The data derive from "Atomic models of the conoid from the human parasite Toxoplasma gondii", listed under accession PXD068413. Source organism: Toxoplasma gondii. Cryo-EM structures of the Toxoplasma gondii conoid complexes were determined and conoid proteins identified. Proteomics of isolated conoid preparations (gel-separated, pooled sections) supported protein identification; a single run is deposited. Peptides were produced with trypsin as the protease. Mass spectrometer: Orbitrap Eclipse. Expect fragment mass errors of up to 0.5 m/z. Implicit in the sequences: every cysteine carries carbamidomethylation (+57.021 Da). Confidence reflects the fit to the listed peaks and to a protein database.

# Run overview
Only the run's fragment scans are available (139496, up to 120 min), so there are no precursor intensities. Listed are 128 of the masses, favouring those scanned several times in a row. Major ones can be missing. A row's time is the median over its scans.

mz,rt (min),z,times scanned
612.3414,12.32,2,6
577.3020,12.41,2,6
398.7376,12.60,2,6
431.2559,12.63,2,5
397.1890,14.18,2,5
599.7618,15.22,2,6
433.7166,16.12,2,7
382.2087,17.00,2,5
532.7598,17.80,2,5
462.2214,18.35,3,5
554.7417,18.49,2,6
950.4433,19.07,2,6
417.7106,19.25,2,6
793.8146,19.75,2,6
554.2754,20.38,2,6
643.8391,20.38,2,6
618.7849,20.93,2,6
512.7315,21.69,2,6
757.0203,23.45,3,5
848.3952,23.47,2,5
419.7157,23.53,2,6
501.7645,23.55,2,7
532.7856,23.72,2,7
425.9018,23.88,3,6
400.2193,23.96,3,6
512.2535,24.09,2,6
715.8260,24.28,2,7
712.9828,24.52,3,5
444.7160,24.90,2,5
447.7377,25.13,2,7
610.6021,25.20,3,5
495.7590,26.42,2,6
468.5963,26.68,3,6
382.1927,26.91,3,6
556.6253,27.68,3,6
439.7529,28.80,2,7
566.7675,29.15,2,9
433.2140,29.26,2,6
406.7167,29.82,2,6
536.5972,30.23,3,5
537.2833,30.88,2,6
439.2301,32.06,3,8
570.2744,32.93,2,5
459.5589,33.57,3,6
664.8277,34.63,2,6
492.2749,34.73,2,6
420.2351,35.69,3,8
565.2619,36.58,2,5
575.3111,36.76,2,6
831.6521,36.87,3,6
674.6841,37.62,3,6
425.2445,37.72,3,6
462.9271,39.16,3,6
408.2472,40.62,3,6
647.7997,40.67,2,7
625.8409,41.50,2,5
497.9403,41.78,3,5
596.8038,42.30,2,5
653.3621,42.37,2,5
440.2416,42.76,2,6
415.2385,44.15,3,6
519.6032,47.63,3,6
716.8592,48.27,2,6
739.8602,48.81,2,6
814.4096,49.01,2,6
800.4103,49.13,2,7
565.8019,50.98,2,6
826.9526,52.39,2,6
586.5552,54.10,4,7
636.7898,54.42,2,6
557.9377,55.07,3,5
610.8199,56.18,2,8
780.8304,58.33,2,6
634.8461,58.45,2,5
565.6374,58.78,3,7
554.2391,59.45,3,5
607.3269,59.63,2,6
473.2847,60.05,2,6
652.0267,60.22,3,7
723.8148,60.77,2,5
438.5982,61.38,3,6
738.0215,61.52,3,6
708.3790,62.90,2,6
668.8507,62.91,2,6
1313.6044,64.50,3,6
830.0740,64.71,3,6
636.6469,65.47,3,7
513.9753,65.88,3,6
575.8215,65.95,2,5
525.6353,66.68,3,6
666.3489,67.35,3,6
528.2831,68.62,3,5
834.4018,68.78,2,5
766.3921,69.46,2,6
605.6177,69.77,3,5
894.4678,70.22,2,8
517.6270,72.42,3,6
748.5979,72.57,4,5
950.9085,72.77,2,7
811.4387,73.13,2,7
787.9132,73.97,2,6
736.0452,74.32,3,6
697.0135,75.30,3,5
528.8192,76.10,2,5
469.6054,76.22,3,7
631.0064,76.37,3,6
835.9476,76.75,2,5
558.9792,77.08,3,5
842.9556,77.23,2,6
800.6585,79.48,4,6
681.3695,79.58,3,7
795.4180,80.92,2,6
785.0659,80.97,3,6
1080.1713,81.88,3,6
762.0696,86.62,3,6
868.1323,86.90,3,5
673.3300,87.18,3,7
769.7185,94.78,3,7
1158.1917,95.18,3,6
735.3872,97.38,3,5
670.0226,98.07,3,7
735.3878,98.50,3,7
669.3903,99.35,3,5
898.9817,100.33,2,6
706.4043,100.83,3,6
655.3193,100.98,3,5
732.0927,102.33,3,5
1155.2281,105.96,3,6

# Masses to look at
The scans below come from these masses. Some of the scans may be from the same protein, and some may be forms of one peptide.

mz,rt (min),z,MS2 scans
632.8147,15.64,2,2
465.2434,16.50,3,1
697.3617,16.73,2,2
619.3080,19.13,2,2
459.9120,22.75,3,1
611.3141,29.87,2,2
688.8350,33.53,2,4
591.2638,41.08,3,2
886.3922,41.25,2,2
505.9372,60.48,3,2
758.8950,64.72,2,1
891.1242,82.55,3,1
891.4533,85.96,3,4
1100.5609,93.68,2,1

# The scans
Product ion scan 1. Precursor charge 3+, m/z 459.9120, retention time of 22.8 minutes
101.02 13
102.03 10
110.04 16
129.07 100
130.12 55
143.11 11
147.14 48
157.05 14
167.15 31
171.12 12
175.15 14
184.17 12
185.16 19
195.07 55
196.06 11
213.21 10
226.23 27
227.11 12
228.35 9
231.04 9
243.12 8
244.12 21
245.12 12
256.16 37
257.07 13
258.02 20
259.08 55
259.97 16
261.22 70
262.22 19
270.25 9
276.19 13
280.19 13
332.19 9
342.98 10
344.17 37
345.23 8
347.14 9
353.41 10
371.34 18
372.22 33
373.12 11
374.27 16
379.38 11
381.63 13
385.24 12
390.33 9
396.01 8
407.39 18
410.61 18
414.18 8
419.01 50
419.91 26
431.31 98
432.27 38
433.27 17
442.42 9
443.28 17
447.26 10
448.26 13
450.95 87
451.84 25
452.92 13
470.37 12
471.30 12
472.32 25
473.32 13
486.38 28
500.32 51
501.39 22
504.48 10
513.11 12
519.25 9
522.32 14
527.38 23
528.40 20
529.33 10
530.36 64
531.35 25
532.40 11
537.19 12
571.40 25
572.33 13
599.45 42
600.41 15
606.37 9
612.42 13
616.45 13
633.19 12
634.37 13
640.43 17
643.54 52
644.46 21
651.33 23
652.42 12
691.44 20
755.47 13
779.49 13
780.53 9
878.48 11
Labelled peaks: 147.14 -> y1 +K | 276.19 -> y2 +E | 407.39 -> y3 +M | 522.32 -> y4 +D | 651.33 -> y5 +E | 779.49 -> y6 +K | 878.48 -> y7 +V | 256.16 -> b2 +RV | 500.32 -> b4 +PF | 599.45 -> b5 +V | 486.38 -> b8^2 +KED | 616.45 -> b10^2 +ME | 129.07 -> a1 or y1-H2O | 501.39 -> b4 iso1 | 600.41 -> b5 iso1 | 652.42 -> y5 iso1
Proposed sequence: RVPFVKEDMEK (confident, 99%)

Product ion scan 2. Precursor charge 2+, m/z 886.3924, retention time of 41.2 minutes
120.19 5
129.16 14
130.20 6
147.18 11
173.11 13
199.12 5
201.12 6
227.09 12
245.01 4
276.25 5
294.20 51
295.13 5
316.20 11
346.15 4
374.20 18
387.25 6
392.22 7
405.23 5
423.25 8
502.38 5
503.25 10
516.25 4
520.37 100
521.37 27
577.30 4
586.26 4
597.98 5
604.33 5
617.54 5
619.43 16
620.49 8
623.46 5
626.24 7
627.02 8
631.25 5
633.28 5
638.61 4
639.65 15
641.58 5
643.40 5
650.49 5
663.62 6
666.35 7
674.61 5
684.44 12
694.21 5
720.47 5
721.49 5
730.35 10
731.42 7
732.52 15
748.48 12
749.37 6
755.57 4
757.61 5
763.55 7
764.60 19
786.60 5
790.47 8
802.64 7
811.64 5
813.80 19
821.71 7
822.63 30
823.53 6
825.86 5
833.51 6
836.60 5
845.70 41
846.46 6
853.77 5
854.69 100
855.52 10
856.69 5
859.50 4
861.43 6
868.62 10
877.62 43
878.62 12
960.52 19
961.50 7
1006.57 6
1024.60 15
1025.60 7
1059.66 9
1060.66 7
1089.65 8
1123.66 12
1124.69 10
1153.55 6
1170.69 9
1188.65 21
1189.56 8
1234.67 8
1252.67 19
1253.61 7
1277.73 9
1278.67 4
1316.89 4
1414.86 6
Labelled peaks: 147.18 -> y1 +K | 294.20 -> y2 +F | 423.25 -> y3 +E | 520.37 -> y4 +P | 619.43 -> y5 +V | 1024.60 -> y8 +M[+15.9949]EE | 1123.66 -> y9 +V | 764.60 -> y12^2 +M[+15.9949]EK | 392.22 -> b3 +EDM[+15.9949] | 1153.55 -> b9 | 1252.67 -> b10 +V | 129.16 -> y1-H2O | 276.25 -> y2-H2O | 502.38 -> y4-H2O | 859.50 -> y7-H2O | 227.09 -> b2-H2O | 374.20 -> b3-H2O | 503.25 -> b4-H2O | 730.35 -> b6-H2O | 1234.67 -> b10-H2O | 720.47 -> a6 | 748.48 -> b6 or y6 | 120.19 -> Imm-F | 620.49 -> y5 iso1 | 1025.60 -> y8 iso1 | 1124.69 -> y9 iso1 | 1253.61 -> b10 iso1
Proposed sequence: EDM[+15.9949]EKVM[+15.9949]EEVPEFK (confident, 99%)

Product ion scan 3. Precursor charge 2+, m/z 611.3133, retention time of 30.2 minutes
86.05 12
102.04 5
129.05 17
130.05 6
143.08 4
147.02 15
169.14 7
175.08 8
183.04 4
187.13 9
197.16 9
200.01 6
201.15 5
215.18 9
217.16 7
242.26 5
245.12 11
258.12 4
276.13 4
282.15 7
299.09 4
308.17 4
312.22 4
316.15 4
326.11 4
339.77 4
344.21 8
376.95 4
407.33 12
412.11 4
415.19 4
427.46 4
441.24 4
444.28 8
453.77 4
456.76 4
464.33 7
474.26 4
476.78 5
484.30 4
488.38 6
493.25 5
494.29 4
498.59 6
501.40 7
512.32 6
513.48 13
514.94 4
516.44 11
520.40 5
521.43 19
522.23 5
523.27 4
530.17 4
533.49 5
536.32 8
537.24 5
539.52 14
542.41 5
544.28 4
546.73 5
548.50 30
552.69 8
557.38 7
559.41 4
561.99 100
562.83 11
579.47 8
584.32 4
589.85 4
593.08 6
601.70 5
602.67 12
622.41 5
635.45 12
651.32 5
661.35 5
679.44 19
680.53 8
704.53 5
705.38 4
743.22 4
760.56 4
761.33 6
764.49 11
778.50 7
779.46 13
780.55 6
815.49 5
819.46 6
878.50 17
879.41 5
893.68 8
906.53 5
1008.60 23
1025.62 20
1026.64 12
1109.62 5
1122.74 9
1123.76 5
Compared with scan 1, the neutral mass is about 156.10 Da lighter. The peaks in common include that scan's y3, y5, y6 and y7. Moved by the same mass: that scan's b4 to 344.21 (b3 here).
Labelled peaks: 407.33 -> y3 +MEK | 651.32 -> y5 +ED | 779.46 -> y6 +K | 878.50 -> y7 +V | 1025.62 -> y8 +F | 513.48 -> y8^2 | 1122.74 -> y9 +P | 561.99 -> y9^2 | 197.16 -> b2 +VP | 344.21 -> b3 +F | 815.49 -> b7 | 1008.60 -> y8-NH3 | 169.14 -> a2 | 602.67 -> prec-H2O^2 | 780.55 -> y6 iso1 | 879.41 -> y7 iso1 | 1026.64 -> y8 iso1 | 1123.76 -> y9 iso1
Proposed sequence: VPFVKEDMEK (confident, 99%)

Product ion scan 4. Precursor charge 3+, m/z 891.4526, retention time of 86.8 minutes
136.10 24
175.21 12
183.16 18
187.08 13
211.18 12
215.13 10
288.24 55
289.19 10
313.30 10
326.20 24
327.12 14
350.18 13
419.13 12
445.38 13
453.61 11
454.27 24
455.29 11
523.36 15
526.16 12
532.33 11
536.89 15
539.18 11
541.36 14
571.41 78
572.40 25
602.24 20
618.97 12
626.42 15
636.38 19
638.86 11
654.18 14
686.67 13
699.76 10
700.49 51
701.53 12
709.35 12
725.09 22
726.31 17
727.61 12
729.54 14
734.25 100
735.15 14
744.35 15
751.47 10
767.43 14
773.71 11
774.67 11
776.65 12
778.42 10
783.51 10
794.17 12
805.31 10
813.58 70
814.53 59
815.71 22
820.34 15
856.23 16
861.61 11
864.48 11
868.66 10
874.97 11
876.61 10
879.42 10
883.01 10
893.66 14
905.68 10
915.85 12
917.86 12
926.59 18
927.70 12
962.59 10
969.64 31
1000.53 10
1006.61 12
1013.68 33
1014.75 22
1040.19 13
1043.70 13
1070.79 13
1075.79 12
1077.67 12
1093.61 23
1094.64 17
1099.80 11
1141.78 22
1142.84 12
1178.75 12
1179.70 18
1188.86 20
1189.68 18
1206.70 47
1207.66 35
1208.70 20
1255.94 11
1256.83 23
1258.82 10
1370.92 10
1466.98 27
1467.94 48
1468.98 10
Labelled peaks: 175.21 -> y1 +R | 288.24 -> y2 +L | 571.41 -> y5 +PAD | 700.49 -> y6 +E | 813.58 -> y7 +L | 926.59 -> y8 +I | 1013.68 -> y9 +S | 1141.78 -> y10 +Q | 1256.83 -> y11 +D | 1466.98 -> y13 +PL | 734.25 -> y13^2 | 1093.61 -> b10 | 1206.70 -> b11 +I | 136.10 -> Imm-Y | 572.40 -> y5 iso1 | 701.53 -> y6 iso1 | 927.70 -> y8 iso1 | 1094.64 -> b10 iso1 | 1142.84 -> y10 iso1 | 1207.66 -> b11 iso1
Proposed sequence: ENTKGN[+0.9840]VYEGIPLDQSILEPADLR (leaning, 80%) / EN[+0.9840]TKGNVYEGIPLDQSILEPADLR (doubtful, 10%)

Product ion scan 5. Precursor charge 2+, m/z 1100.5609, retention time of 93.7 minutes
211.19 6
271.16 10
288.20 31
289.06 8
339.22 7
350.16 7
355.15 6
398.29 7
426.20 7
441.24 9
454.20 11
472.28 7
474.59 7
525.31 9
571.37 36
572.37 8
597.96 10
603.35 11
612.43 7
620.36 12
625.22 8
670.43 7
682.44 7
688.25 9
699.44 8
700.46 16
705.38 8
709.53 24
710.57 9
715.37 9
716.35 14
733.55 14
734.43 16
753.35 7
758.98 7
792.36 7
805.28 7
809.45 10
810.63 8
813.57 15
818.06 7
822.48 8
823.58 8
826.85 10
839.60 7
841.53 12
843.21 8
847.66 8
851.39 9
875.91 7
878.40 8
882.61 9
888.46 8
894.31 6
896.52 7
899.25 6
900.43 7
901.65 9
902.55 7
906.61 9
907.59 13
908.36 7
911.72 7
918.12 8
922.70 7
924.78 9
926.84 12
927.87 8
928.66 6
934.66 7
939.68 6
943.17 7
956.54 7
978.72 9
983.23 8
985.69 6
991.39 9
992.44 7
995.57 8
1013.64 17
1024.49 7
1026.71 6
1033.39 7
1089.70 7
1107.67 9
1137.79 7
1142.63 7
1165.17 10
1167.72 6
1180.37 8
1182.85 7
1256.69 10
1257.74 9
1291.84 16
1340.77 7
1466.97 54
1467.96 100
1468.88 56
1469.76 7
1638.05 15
Labelled peaks: 288.20 -> y2 +LR | 571.37 -> y5 +PAD | 700.46 -> y6 +E | 813.57 -> y7 +L | 1013.64 -> y9 +SI | 1142.63 -> y10 +Q[+0.9840] | 1467.96 -> y13 +PLD | 734.43 -> y13^2 | 1638.05 -> y15 +GI | 271.16 -> b3 +GNV | 620.36 -> b6 +YEG | 733.55 -> b7 +I | 682.44 -> y6-H2O | 995.57 -> y9-H2O | 603.35 -> b6-NH3 | 715.37 -> b7-H2O | 716.35 -> b7-NH3 | 1256.69 -> b12-H2O | 705.38 -> a7 | 572.37 -> y5 iso1 | 1468.88 -> y13 iso1
Proposed sequence: GNVYEGIPLDQ[+0.9840]SILEPADLR (confident, 98%)

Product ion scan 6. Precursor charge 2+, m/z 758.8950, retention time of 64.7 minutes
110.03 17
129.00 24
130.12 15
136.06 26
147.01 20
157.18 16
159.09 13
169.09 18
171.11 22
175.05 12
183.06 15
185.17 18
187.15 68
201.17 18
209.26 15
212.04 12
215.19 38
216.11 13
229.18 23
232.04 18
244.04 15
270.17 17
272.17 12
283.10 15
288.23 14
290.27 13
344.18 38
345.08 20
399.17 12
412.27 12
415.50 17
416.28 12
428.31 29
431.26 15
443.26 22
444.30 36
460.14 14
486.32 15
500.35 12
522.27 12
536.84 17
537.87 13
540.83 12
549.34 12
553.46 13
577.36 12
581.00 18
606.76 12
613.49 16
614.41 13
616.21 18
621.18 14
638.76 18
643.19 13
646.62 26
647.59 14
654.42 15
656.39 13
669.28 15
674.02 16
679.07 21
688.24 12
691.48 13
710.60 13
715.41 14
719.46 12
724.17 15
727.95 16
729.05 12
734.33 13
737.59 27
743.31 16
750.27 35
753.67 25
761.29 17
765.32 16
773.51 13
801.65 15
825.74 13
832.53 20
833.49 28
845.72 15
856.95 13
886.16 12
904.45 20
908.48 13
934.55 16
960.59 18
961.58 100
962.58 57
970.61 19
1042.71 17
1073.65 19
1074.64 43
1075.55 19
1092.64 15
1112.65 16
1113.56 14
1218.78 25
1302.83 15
Labelled peaks: 175.05 -> y1 +R | 232.04 -> y2 +G | 833.49 -> y8 | 904.45 -> y9 +A | 961.58 -> y10 +G | 1074.64 -> y11 +L | 1302.83 -> y13 +EV | 215.19 -> b2 +TI | 344.18 -> b3 +E | 443.26 -> b4 +V | 613.49 -> b6 +LG | 157.18 -> y1-H2O | 412.27 -> y4-H2O | 187.15 -> a2 | 750.27 -> prec-H2O^2 | 962.58 -> y10 iso1 | 1075.55 -> y11 iso1
Proposed sequence: TIEVLGAN[+0.9840]AGCVVGR (tentative, 60%)

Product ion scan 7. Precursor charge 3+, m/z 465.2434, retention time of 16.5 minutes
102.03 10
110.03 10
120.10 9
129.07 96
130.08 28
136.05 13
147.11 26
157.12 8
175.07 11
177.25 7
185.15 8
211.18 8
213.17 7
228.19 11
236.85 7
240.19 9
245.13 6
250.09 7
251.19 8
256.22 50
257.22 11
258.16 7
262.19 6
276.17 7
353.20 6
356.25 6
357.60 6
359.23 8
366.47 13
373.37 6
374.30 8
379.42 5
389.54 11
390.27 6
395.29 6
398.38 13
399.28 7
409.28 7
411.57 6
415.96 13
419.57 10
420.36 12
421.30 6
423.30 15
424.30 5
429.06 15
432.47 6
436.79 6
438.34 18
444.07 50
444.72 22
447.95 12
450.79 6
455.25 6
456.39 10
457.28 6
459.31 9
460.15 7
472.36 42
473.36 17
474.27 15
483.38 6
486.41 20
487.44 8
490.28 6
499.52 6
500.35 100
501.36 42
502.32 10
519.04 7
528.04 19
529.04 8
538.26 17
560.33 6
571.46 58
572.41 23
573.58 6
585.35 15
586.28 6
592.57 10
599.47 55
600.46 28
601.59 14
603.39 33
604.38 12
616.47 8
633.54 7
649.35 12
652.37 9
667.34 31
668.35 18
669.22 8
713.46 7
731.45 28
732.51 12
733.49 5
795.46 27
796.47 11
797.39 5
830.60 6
Relative to scan 1, the neutral mass is about 15.99 Da heavier. Shared peaks include that scan's b2, b4, b5, b8^2, y1 and y2. Moved by the same mass: scan 1's y3 to 423.30, y4 to 538.26, y5 to 667.34, y6 to 795.46.
Labelled peaks: 147.11 -> y1 +K | 276.17 -> y2 +E | 423.30 -> y3 +M[+15.9949] | 538.26 -> y4 +D | 667.34 -> y5 +E | 795.46 -> y6 +K | 398.38 -> y6^2 | 447.95 -> y7^2 +V | 256.22 -> b2 +RV | 353.20 -> b3 +P | 500.35 -> b4 +F | 599.47 -> b5 +V | 429.06 -> b7^2 +KE | 486.41 -> b8^2 +D | 228.19 -> a2 | 472.36 -> a4 | 129.07 -> a1 or y1-H2O | 459.31 -> prec-H2O^3 | 120.10 -> Imm-F | 424.30 -> y3 iso1 | 501.36 -> b4 iso1 | 600.46 -> b5 iso1 | 796.47 -> y6 iso1
Proposed sequence: RVPFVKEDM[+15.9949]EK (confident, 99%)

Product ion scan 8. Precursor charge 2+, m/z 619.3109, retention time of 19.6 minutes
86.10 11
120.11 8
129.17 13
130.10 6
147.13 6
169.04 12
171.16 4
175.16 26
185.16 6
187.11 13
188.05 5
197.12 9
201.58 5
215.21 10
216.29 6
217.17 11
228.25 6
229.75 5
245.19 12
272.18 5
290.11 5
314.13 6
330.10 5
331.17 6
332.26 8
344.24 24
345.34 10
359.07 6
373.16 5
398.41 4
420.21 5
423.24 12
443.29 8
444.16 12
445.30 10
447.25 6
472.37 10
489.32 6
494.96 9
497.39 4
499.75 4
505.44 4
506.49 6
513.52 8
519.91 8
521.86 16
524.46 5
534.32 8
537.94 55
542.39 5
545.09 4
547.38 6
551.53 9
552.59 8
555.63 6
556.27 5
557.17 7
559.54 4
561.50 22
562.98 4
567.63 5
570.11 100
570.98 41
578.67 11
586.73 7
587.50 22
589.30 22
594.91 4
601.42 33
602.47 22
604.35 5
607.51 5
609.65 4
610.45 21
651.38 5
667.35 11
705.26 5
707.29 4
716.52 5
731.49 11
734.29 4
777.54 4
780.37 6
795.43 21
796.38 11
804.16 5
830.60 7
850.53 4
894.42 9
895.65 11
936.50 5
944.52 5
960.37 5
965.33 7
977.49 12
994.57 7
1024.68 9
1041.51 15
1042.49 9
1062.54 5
Relative to scan 3, this peptide measures about 16.00 Da heavier. The peaks in common include scan 3's b2 and b3. Shifted by that mass: scan 3's y3 to 423.24, y5 to 667.35, y6 to 795.43, y7 to 894.42, y8 to 1041.51.
Labelled peaks: 147.13 -> y1 +K | 423.24 -> y3 +M[+15.9949]E | 667.35 -> y5 +ED | 795.43 -> y6 +K | 894.42 -> y7 +V | 1041.51 -> y8 +F | 570.11 -> y9^2 +P | 197.12 -> b2 +VP | 344.24 -> b3 +F | 443.29 -> b4 +V | 129.17 -> y1-H2O | 944.52 -> b8-H2O | 169.04 -> a2 | 610.45 -> prec-H2O^2 | 120.11 -> Imm-F | 796.38 -> y6 iso1 | 1042.49 -> y8 iso1
Proposed sequence: VPFVKEDM[+15.9949]EK (confident, 99%)

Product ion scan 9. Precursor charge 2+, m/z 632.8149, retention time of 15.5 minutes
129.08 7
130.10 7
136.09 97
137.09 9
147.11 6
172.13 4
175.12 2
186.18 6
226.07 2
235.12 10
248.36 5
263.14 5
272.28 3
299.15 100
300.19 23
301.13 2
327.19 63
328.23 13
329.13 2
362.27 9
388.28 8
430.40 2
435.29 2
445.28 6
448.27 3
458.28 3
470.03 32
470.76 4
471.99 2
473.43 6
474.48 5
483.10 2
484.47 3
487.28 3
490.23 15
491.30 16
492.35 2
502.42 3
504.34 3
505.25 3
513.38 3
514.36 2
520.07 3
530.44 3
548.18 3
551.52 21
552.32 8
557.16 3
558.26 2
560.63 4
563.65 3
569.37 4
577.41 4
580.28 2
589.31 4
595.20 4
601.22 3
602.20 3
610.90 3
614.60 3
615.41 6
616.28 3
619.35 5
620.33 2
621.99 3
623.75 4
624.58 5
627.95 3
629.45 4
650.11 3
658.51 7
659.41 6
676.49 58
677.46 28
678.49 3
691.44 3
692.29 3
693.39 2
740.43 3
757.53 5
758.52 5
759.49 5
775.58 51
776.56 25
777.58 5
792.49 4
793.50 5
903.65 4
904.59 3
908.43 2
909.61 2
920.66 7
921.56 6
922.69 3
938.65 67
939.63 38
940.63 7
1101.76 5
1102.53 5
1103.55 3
Labelled peaks: 147.11 -> y1 +K | 248.36 -> y2 +T | 362.27 -> y3 +N | 491.30 -> y4 +E | 619.35 -> y5 +K | 676.49 -> y6 +G | 775.58 -> y7 +V | 938.65 -> y8 +Y | 470.03 -> y8^2 | 551.52 -> y9^2 +Y | 327.19 -> b2 +YY | 490.23 -> b3 +Y | 589.31 -> b4 +V | 658.51 -> y6-H2O | 299.15 -> a2 | 492.35 -> y4 iso1 | 620.33 -> y5 iso1 | 677.46 -> y6 iso1 | 776.56 -> y7 iso1 | 939.63 -> y8 iso1
Proposed sequence: YYYVGKENTK (confident, 99%)

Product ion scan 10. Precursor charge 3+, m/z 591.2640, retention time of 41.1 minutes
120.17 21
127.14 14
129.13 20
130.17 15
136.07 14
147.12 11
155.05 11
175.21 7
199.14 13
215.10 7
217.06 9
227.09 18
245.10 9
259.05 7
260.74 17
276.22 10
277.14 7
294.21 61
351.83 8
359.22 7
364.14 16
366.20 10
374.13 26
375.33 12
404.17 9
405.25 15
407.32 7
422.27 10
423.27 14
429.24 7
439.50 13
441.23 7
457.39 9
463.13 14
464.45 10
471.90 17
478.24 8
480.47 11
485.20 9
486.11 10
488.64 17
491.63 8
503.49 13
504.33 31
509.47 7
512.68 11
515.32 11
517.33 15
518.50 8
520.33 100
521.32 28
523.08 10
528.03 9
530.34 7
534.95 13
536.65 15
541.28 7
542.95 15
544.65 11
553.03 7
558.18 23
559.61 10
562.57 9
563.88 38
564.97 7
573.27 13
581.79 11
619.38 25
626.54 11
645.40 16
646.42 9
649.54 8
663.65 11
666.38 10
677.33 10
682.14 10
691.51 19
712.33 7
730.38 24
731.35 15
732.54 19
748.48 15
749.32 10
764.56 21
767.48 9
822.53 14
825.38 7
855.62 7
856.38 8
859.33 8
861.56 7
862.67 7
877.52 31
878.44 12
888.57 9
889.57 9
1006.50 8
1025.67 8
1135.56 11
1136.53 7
Same neutral mass as scan 2, at another charge and at about the same time. The peaks in common include scan 2's y1, y2, y3, y4, y5 and y12^2.
Labelled peaks: 147.12 -> y1 +K | 294.21 -> y2 +F | 423.27 -> y3 +E | 520.33 -> y4 +P | 260.74 -> y4^2 | 619.38 -> y5 +V | 748.48 -> y6 +E | 877.52 -> y7 +E | 562.57 -> y9^2 +VM[+15.9949] | 626.54 -> y10^2 +K | 764.56 -> y12^2 +M[+15.9949]E | 245.10 -> b2 +ED | 129.13 -> y1-H2O | 276.22 -> y2-H2O | 405.25 -> y3-H2O | 227.09 -> b2-H2O | 374.13 -> b3-H2O | 364.14 -> a3 | 439.50 -> y7^2 or b7-H2O^2 | 512.68 -> b8^2 or y8^2 | 730.38 -> b6-H2O or y6-H2O | 120.17 -> Imm-F | 521.32 -> y4 iso1 | 878.44 -> y7 iso1
Proposed sequence: EDM[+15.9949]EKVM[+15.9949]EEVPEFK (confident, 99%)

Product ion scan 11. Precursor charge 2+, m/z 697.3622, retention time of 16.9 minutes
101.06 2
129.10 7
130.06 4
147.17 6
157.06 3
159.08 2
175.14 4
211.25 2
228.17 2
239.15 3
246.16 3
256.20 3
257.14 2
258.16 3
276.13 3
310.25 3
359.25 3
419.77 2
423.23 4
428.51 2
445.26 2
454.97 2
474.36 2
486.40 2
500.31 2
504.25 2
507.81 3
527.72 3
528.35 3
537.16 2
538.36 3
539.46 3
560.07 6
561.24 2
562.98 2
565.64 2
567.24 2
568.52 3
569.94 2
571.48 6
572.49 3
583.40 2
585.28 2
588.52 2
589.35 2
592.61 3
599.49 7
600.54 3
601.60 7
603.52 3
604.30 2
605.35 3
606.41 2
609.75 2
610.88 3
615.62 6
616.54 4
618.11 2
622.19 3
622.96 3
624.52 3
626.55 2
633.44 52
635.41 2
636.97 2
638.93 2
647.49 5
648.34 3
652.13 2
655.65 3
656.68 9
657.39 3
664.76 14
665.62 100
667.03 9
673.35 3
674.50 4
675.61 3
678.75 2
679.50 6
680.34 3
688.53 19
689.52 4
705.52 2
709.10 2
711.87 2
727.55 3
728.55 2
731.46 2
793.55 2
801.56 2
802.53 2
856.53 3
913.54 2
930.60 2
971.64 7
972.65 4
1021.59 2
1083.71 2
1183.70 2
The same neutral mass as scan 7, at another charge and at about the same time. Recurring here: that scan's b2, b4, b5, y1, y2, y3 and y4.
Labelled peaks: 147.17 -> y1 +K | 276.13 -> y2 +E | 423.23 -> y3 +M[+15.9949] | 538.36 -> y4 +D | 256.20 -> b2 +RV | 500.31 -> b4 +PF | 599.49 -> b5 +V | 727.55 -> b6 +K | 856.53 -> b7 +E | 971.64 -> b8 +D | 258.16 -> y2-H2O | 239.15 -> b2-NH3 | 571.48 -> a5 | 688.53 -> prec-H2O^2 | 600.54 -> b5 iso1 | 728.55 -> b6 iso1 | 972.65 -> b8 iso1
Proposed sequence: RVPFVKEDM[+15.9949]EK (confident, 99%)

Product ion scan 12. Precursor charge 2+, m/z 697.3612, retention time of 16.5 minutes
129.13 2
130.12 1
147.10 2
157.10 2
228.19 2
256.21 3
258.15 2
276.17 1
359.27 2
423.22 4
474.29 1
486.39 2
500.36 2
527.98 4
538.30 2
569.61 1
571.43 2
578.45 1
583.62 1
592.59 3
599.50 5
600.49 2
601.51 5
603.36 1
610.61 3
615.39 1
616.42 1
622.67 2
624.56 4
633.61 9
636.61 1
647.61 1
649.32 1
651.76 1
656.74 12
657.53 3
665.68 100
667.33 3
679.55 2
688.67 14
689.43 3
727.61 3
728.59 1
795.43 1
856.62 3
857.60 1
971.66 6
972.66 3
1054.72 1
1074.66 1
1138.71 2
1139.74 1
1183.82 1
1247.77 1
The same neutral mass as scan 7, in a different charge state and at about the same time. Recurring here: that scan's b2, b4, b5, y3, y4 and y5.
Labelled peaks: 423.22 -> y3 +M[+15.9949]EK | 538.30 -> y4 +D | 667.33 -> y5 +E | 256.21 -> b2 +RV | 500.36 -> b4 +PF | 599.50 -> b5 +V | 727.61 -> b6 +K | 856.62 -> b7 +E | 971.66 -> b8 +D | 624.56 -> b10^2 +M[+15.9949]E | 688.67 -> prec-H2O^2 | 600.49 -> b5 iso1 | 728.59 -> b6 iso1 | 857.60 -> b7 iso1 | 972.66 -> b8 iso1
Proposed sequence: RVPFVKEDM[+15.9949]EK (confident, 99%)

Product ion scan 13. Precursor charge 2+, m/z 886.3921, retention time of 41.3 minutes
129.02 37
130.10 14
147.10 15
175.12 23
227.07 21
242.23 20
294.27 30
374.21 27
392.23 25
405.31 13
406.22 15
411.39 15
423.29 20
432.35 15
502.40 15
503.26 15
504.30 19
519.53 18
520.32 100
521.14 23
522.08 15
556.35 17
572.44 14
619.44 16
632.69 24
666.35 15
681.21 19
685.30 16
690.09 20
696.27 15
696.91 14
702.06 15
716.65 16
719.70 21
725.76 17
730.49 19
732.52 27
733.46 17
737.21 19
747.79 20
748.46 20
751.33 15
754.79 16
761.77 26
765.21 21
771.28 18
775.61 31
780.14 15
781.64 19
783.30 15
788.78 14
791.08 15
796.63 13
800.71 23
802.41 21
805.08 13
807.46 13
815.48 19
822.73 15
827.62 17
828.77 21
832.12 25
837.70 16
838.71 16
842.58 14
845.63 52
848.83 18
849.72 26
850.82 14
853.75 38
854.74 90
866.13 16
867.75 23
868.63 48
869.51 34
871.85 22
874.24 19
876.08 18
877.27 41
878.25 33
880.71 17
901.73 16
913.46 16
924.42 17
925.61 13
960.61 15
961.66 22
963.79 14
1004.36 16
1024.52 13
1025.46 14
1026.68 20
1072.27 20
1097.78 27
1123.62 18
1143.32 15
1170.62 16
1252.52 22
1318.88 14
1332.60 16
Same neutral mass as scan 10, at another charge and at about the same time. Recurring here: that scan's y1, y2, y3, y4 and y5.
Labelled peaks: 147.10 -> y1 +K | 294.27 -> y2 +F | 423.29 -> y3 +E | 520.32 -> y4 +P | 619.44 -> y5 +V | 1123.62 -> y9 | 392.23 -> b3 +EDM[+15.9949] | 1252.52 -> b10 | 129.02 -> y1-H2O | 406.22 -> y3-NH3 | 227.07 -> b2-H2O | 374.21 -> b3-H2O | 1332.60 -> b11-NH3 | 503.26 -> b4-H2O or y4-NH3 | 730.49 -> b6-H2O or y6-H2O | 748.46 -> y6 or b6 | 1024.52 -> y8 or b8
Proposed sequence: EDM[+15.9949]EKVM[+15.9949]EEVPEFK (confident, 99%)

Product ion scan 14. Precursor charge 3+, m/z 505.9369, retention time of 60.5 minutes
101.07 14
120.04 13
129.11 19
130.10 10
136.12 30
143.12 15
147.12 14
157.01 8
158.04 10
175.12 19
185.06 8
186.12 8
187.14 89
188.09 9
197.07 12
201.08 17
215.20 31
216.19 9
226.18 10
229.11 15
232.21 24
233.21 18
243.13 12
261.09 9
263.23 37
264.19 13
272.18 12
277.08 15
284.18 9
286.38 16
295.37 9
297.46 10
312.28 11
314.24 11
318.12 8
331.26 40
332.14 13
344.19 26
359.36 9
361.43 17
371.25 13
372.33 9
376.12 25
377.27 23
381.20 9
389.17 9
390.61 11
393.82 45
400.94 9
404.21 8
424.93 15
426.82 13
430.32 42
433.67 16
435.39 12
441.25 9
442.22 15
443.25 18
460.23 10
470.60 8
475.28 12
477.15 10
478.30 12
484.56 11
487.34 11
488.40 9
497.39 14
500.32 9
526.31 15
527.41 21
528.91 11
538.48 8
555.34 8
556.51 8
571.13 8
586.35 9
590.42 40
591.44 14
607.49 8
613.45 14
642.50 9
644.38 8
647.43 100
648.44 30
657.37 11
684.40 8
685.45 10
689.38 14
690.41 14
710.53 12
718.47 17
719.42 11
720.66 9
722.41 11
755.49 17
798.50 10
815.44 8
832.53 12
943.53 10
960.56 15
Labelled peaks: 175.12 -> y1 +R | 232.21 -> y2 +G | 331.26 -> y3 +V | 430.32 -> y4 +V | 590.42 -> y5 +C | 647.43 -> y6 +G | 718.47 -> y7 +A | 832.53 -> y8 +N | 960.56 -> y10 +GA | 215.20 -> b2 +TI | 344.19 -> b3 +E | 443.25 -> b4 +V | 613.45 -> b6 +LG | 684.40 -> b7 +A | 798.50 -> b8 +N | 435.39 -> b9^2 +A | 314.24 -> y3-NH3 | 815.44 -> y8-NH3 | 538.48 -> b5-H2O | 187.14 -> a2 | 591.44 -> y5 iso1 | 648.44 -> y6 iso1
Proposed sequence: TIEVLGANAGCVVGR (confident, 99%)

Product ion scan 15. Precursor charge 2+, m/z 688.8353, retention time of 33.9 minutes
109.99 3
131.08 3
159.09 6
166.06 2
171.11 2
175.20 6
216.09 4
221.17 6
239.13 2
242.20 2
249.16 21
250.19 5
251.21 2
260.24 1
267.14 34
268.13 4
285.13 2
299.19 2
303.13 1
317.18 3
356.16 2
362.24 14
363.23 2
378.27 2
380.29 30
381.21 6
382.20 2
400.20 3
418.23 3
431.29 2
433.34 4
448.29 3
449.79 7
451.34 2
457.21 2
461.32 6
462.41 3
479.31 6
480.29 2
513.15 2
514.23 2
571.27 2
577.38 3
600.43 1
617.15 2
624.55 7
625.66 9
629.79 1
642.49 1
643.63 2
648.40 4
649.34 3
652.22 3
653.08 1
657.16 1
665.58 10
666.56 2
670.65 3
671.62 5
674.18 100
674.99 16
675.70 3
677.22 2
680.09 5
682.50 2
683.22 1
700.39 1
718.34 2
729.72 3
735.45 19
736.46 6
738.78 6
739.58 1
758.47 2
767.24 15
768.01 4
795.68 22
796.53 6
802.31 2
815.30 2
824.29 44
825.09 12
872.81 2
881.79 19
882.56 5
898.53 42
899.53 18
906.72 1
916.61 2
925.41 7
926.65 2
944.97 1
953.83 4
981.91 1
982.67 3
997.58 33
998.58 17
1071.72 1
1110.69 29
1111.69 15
Labelled peaks: 175.20 -> y1 +R | 448.29 -> y3 +CL | 577.38 -> y4 +E | 648.40 -> y5 +A | 735.45 -> y6 +S | 898.53 -> y7 +Y | 449.79 -> y7^2 | 997.58 -> y8 +V | 1110.69 -> y9 +L | 267.14 -> b2 +EH | 380.29 -> b3 +L | 479.31 -> b4 +V | 249.16 -> b2-H2O | 362.24 -> b3-H2O | 461.32 -> b4-H2O | 239.13 -> a2 | 381.21 -> b3 iso1 | 480.29 -> b4 iso1 | 736.46 -> y6 iso1 | 899.53 -> y7 iso1 | 998.58 -> y8 iso1 | 1111.69 -> y9 iso1
Proposed sequence: EHLVYSAECLR (confident, 99%)

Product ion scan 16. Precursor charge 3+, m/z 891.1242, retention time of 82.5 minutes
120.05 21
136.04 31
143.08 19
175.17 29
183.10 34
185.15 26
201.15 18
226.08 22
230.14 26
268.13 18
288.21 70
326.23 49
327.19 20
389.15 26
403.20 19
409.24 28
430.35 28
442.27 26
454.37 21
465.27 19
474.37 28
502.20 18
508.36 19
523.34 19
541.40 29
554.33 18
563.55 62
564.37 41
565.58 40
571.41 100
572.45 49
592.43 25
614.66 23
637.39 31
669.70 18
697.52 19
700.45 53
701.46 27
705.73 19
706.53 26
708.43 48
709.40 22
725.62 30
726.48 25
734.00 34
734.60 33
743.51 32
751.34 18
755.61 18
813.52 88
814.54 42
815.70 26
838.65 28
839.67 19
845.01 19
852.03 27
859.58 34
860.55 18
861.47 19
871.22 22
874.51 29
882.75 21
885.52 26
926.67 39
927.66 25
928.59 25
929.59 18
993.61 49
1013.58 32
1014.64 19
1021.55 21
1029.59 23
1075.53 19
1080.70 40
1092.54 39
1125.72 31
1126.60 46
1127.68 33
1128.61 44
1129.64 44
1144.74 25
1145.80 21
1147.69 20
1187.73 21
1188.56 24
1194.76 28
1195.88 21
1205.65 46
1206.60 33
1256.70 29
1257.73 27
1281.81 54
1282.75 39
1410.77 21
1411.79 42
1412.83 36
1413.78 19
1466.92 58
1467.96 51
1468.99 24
Relative to scan 5, the neutral mass is about 471.24 Da heavier. The peaks in common include that scan's y2, y5, y6, y7, y9 and y13^2.
Labelled peaks: 175.17 -> y1 +R | 288.21 -> y2 +L | 403.20 -> y3 +D | 474.37 -> y4 +A | 571.41 -> y5 +P | 700.45 -> y6 +E | 813.52 -> y7 +L | 926.67 -> y8 +I | 1013.58 -> y9 +S | 1256.70 -> y11 +DQ | 1466.92 -> y13 +PL | 734.00 -> y13^2 | 743.51 -> b7 | 1092.54 -> b10 +YEG | 1205.65 -> b11 +I | 708.43 -> b13^2 +PL | 554.33 -> y5-NH3 | 226.08 -> b2-H2O | 1075.53 -> b10-NH3 | 1187.73 -> b11-H2O | 885.52 -> prec-H2O^3 | 136.04 -> Imm-Y | 572.45 -> y5 iso1 | 701.46 -> y6 iso1 | 814.54 -> y7 iso1 | 927.66 -> y8 iso1 | 1206.60 -> b11 iso1 | 1257.73 -> y11 iso1 | 1467.96 -> y13 iso1
Proposed sequence: ENTKGNVYEGIPLDQSILEPADLR (confident, 99%)

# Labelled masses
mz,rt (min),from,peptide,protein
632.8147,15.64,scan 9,YYYVGKENTK,"Putative peptidase M16, alpha subunit (A0A7J6K8Q0)"
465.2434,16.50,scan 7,RVPFVKEDM[+15.9949]EK,"Putative peptidase M16, alpha subunit (A0A7J6K8Q0)"
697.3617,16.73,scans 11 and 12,RVPFVKEDM[+15.9949]EK,"Putative peptidase M16, alpha subunit (A0A7J6K8Q0)"
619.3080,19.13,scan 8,VPFVKEDM[+15.9949]EK,"Putative peptidase M16, alpha subunit (A0A7J6K8Q0)"
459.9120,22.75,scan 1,RVPFVKEDMEK,"Putative peptidase M16, alpha subunit (A0A7J6K8Q0)"
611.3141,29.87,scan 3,VPFVKEDMEK,"Putative peptidase M16, alpha subunit (A0A7J6K8Q0)"
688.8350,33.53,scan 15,EHLVYSAECLR,"Putative peptidase M16, alpha subunit (A0A7J6K8Q0)"
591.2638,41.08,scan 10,EDM[+15.9949]EKVM[+15.9949]EEVPEFK,"Putative peptidase M16, alpha subunit (A0A7J6K8Q0)"
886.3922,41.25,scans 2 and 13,EDM[+15.9949]EKVM[+15.9949]EEVPEFK,"Putative peptidase M16, alpha subunit (A0A7J6K8Q0)"
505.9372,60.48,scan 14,TIEVLGANAGCVVGR,"Putative peptidase M16, alpha subunit (A0A7J6K8Q0)"
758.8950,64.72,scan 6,TIEVLGAN[+0.9840]AGCVVGR (uncertain),"Putative peptidase M16, alpha subunit (A0A7J6K8Q0), if the peptide is right"
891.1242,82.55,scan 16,ENTKGNVYEGIPLDQSILEPADLR,"Putative peptidase M16, alpha subunit (A0A7J6K8Q0)"
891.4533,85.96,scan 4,ENTKGN[+0.9840]VYEGIPLDQSILEPADLR (site uncertain),"Putative peptidase M16, alpha subunit (A0A7J6K8Q0)"
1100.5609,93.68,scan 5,GNVYEGIPLDQ[+0.9840]SILEPADLR,"Putative peptidase M16, alpha subunit (A0A7J6K8Q0)"

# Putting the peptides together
- Scans 1, 2, 3, 4, 5, 7, 8, 9, 10, 11, 12, 13, 14, 15 and 16: 8 peptides of Putative peptidase M16, alpha subunit (TGRH88_036350, A0A7J6K8Q0). These scans cover residues 73-122 and 195-220 of its 563 residues. Scan 6 may belong here too.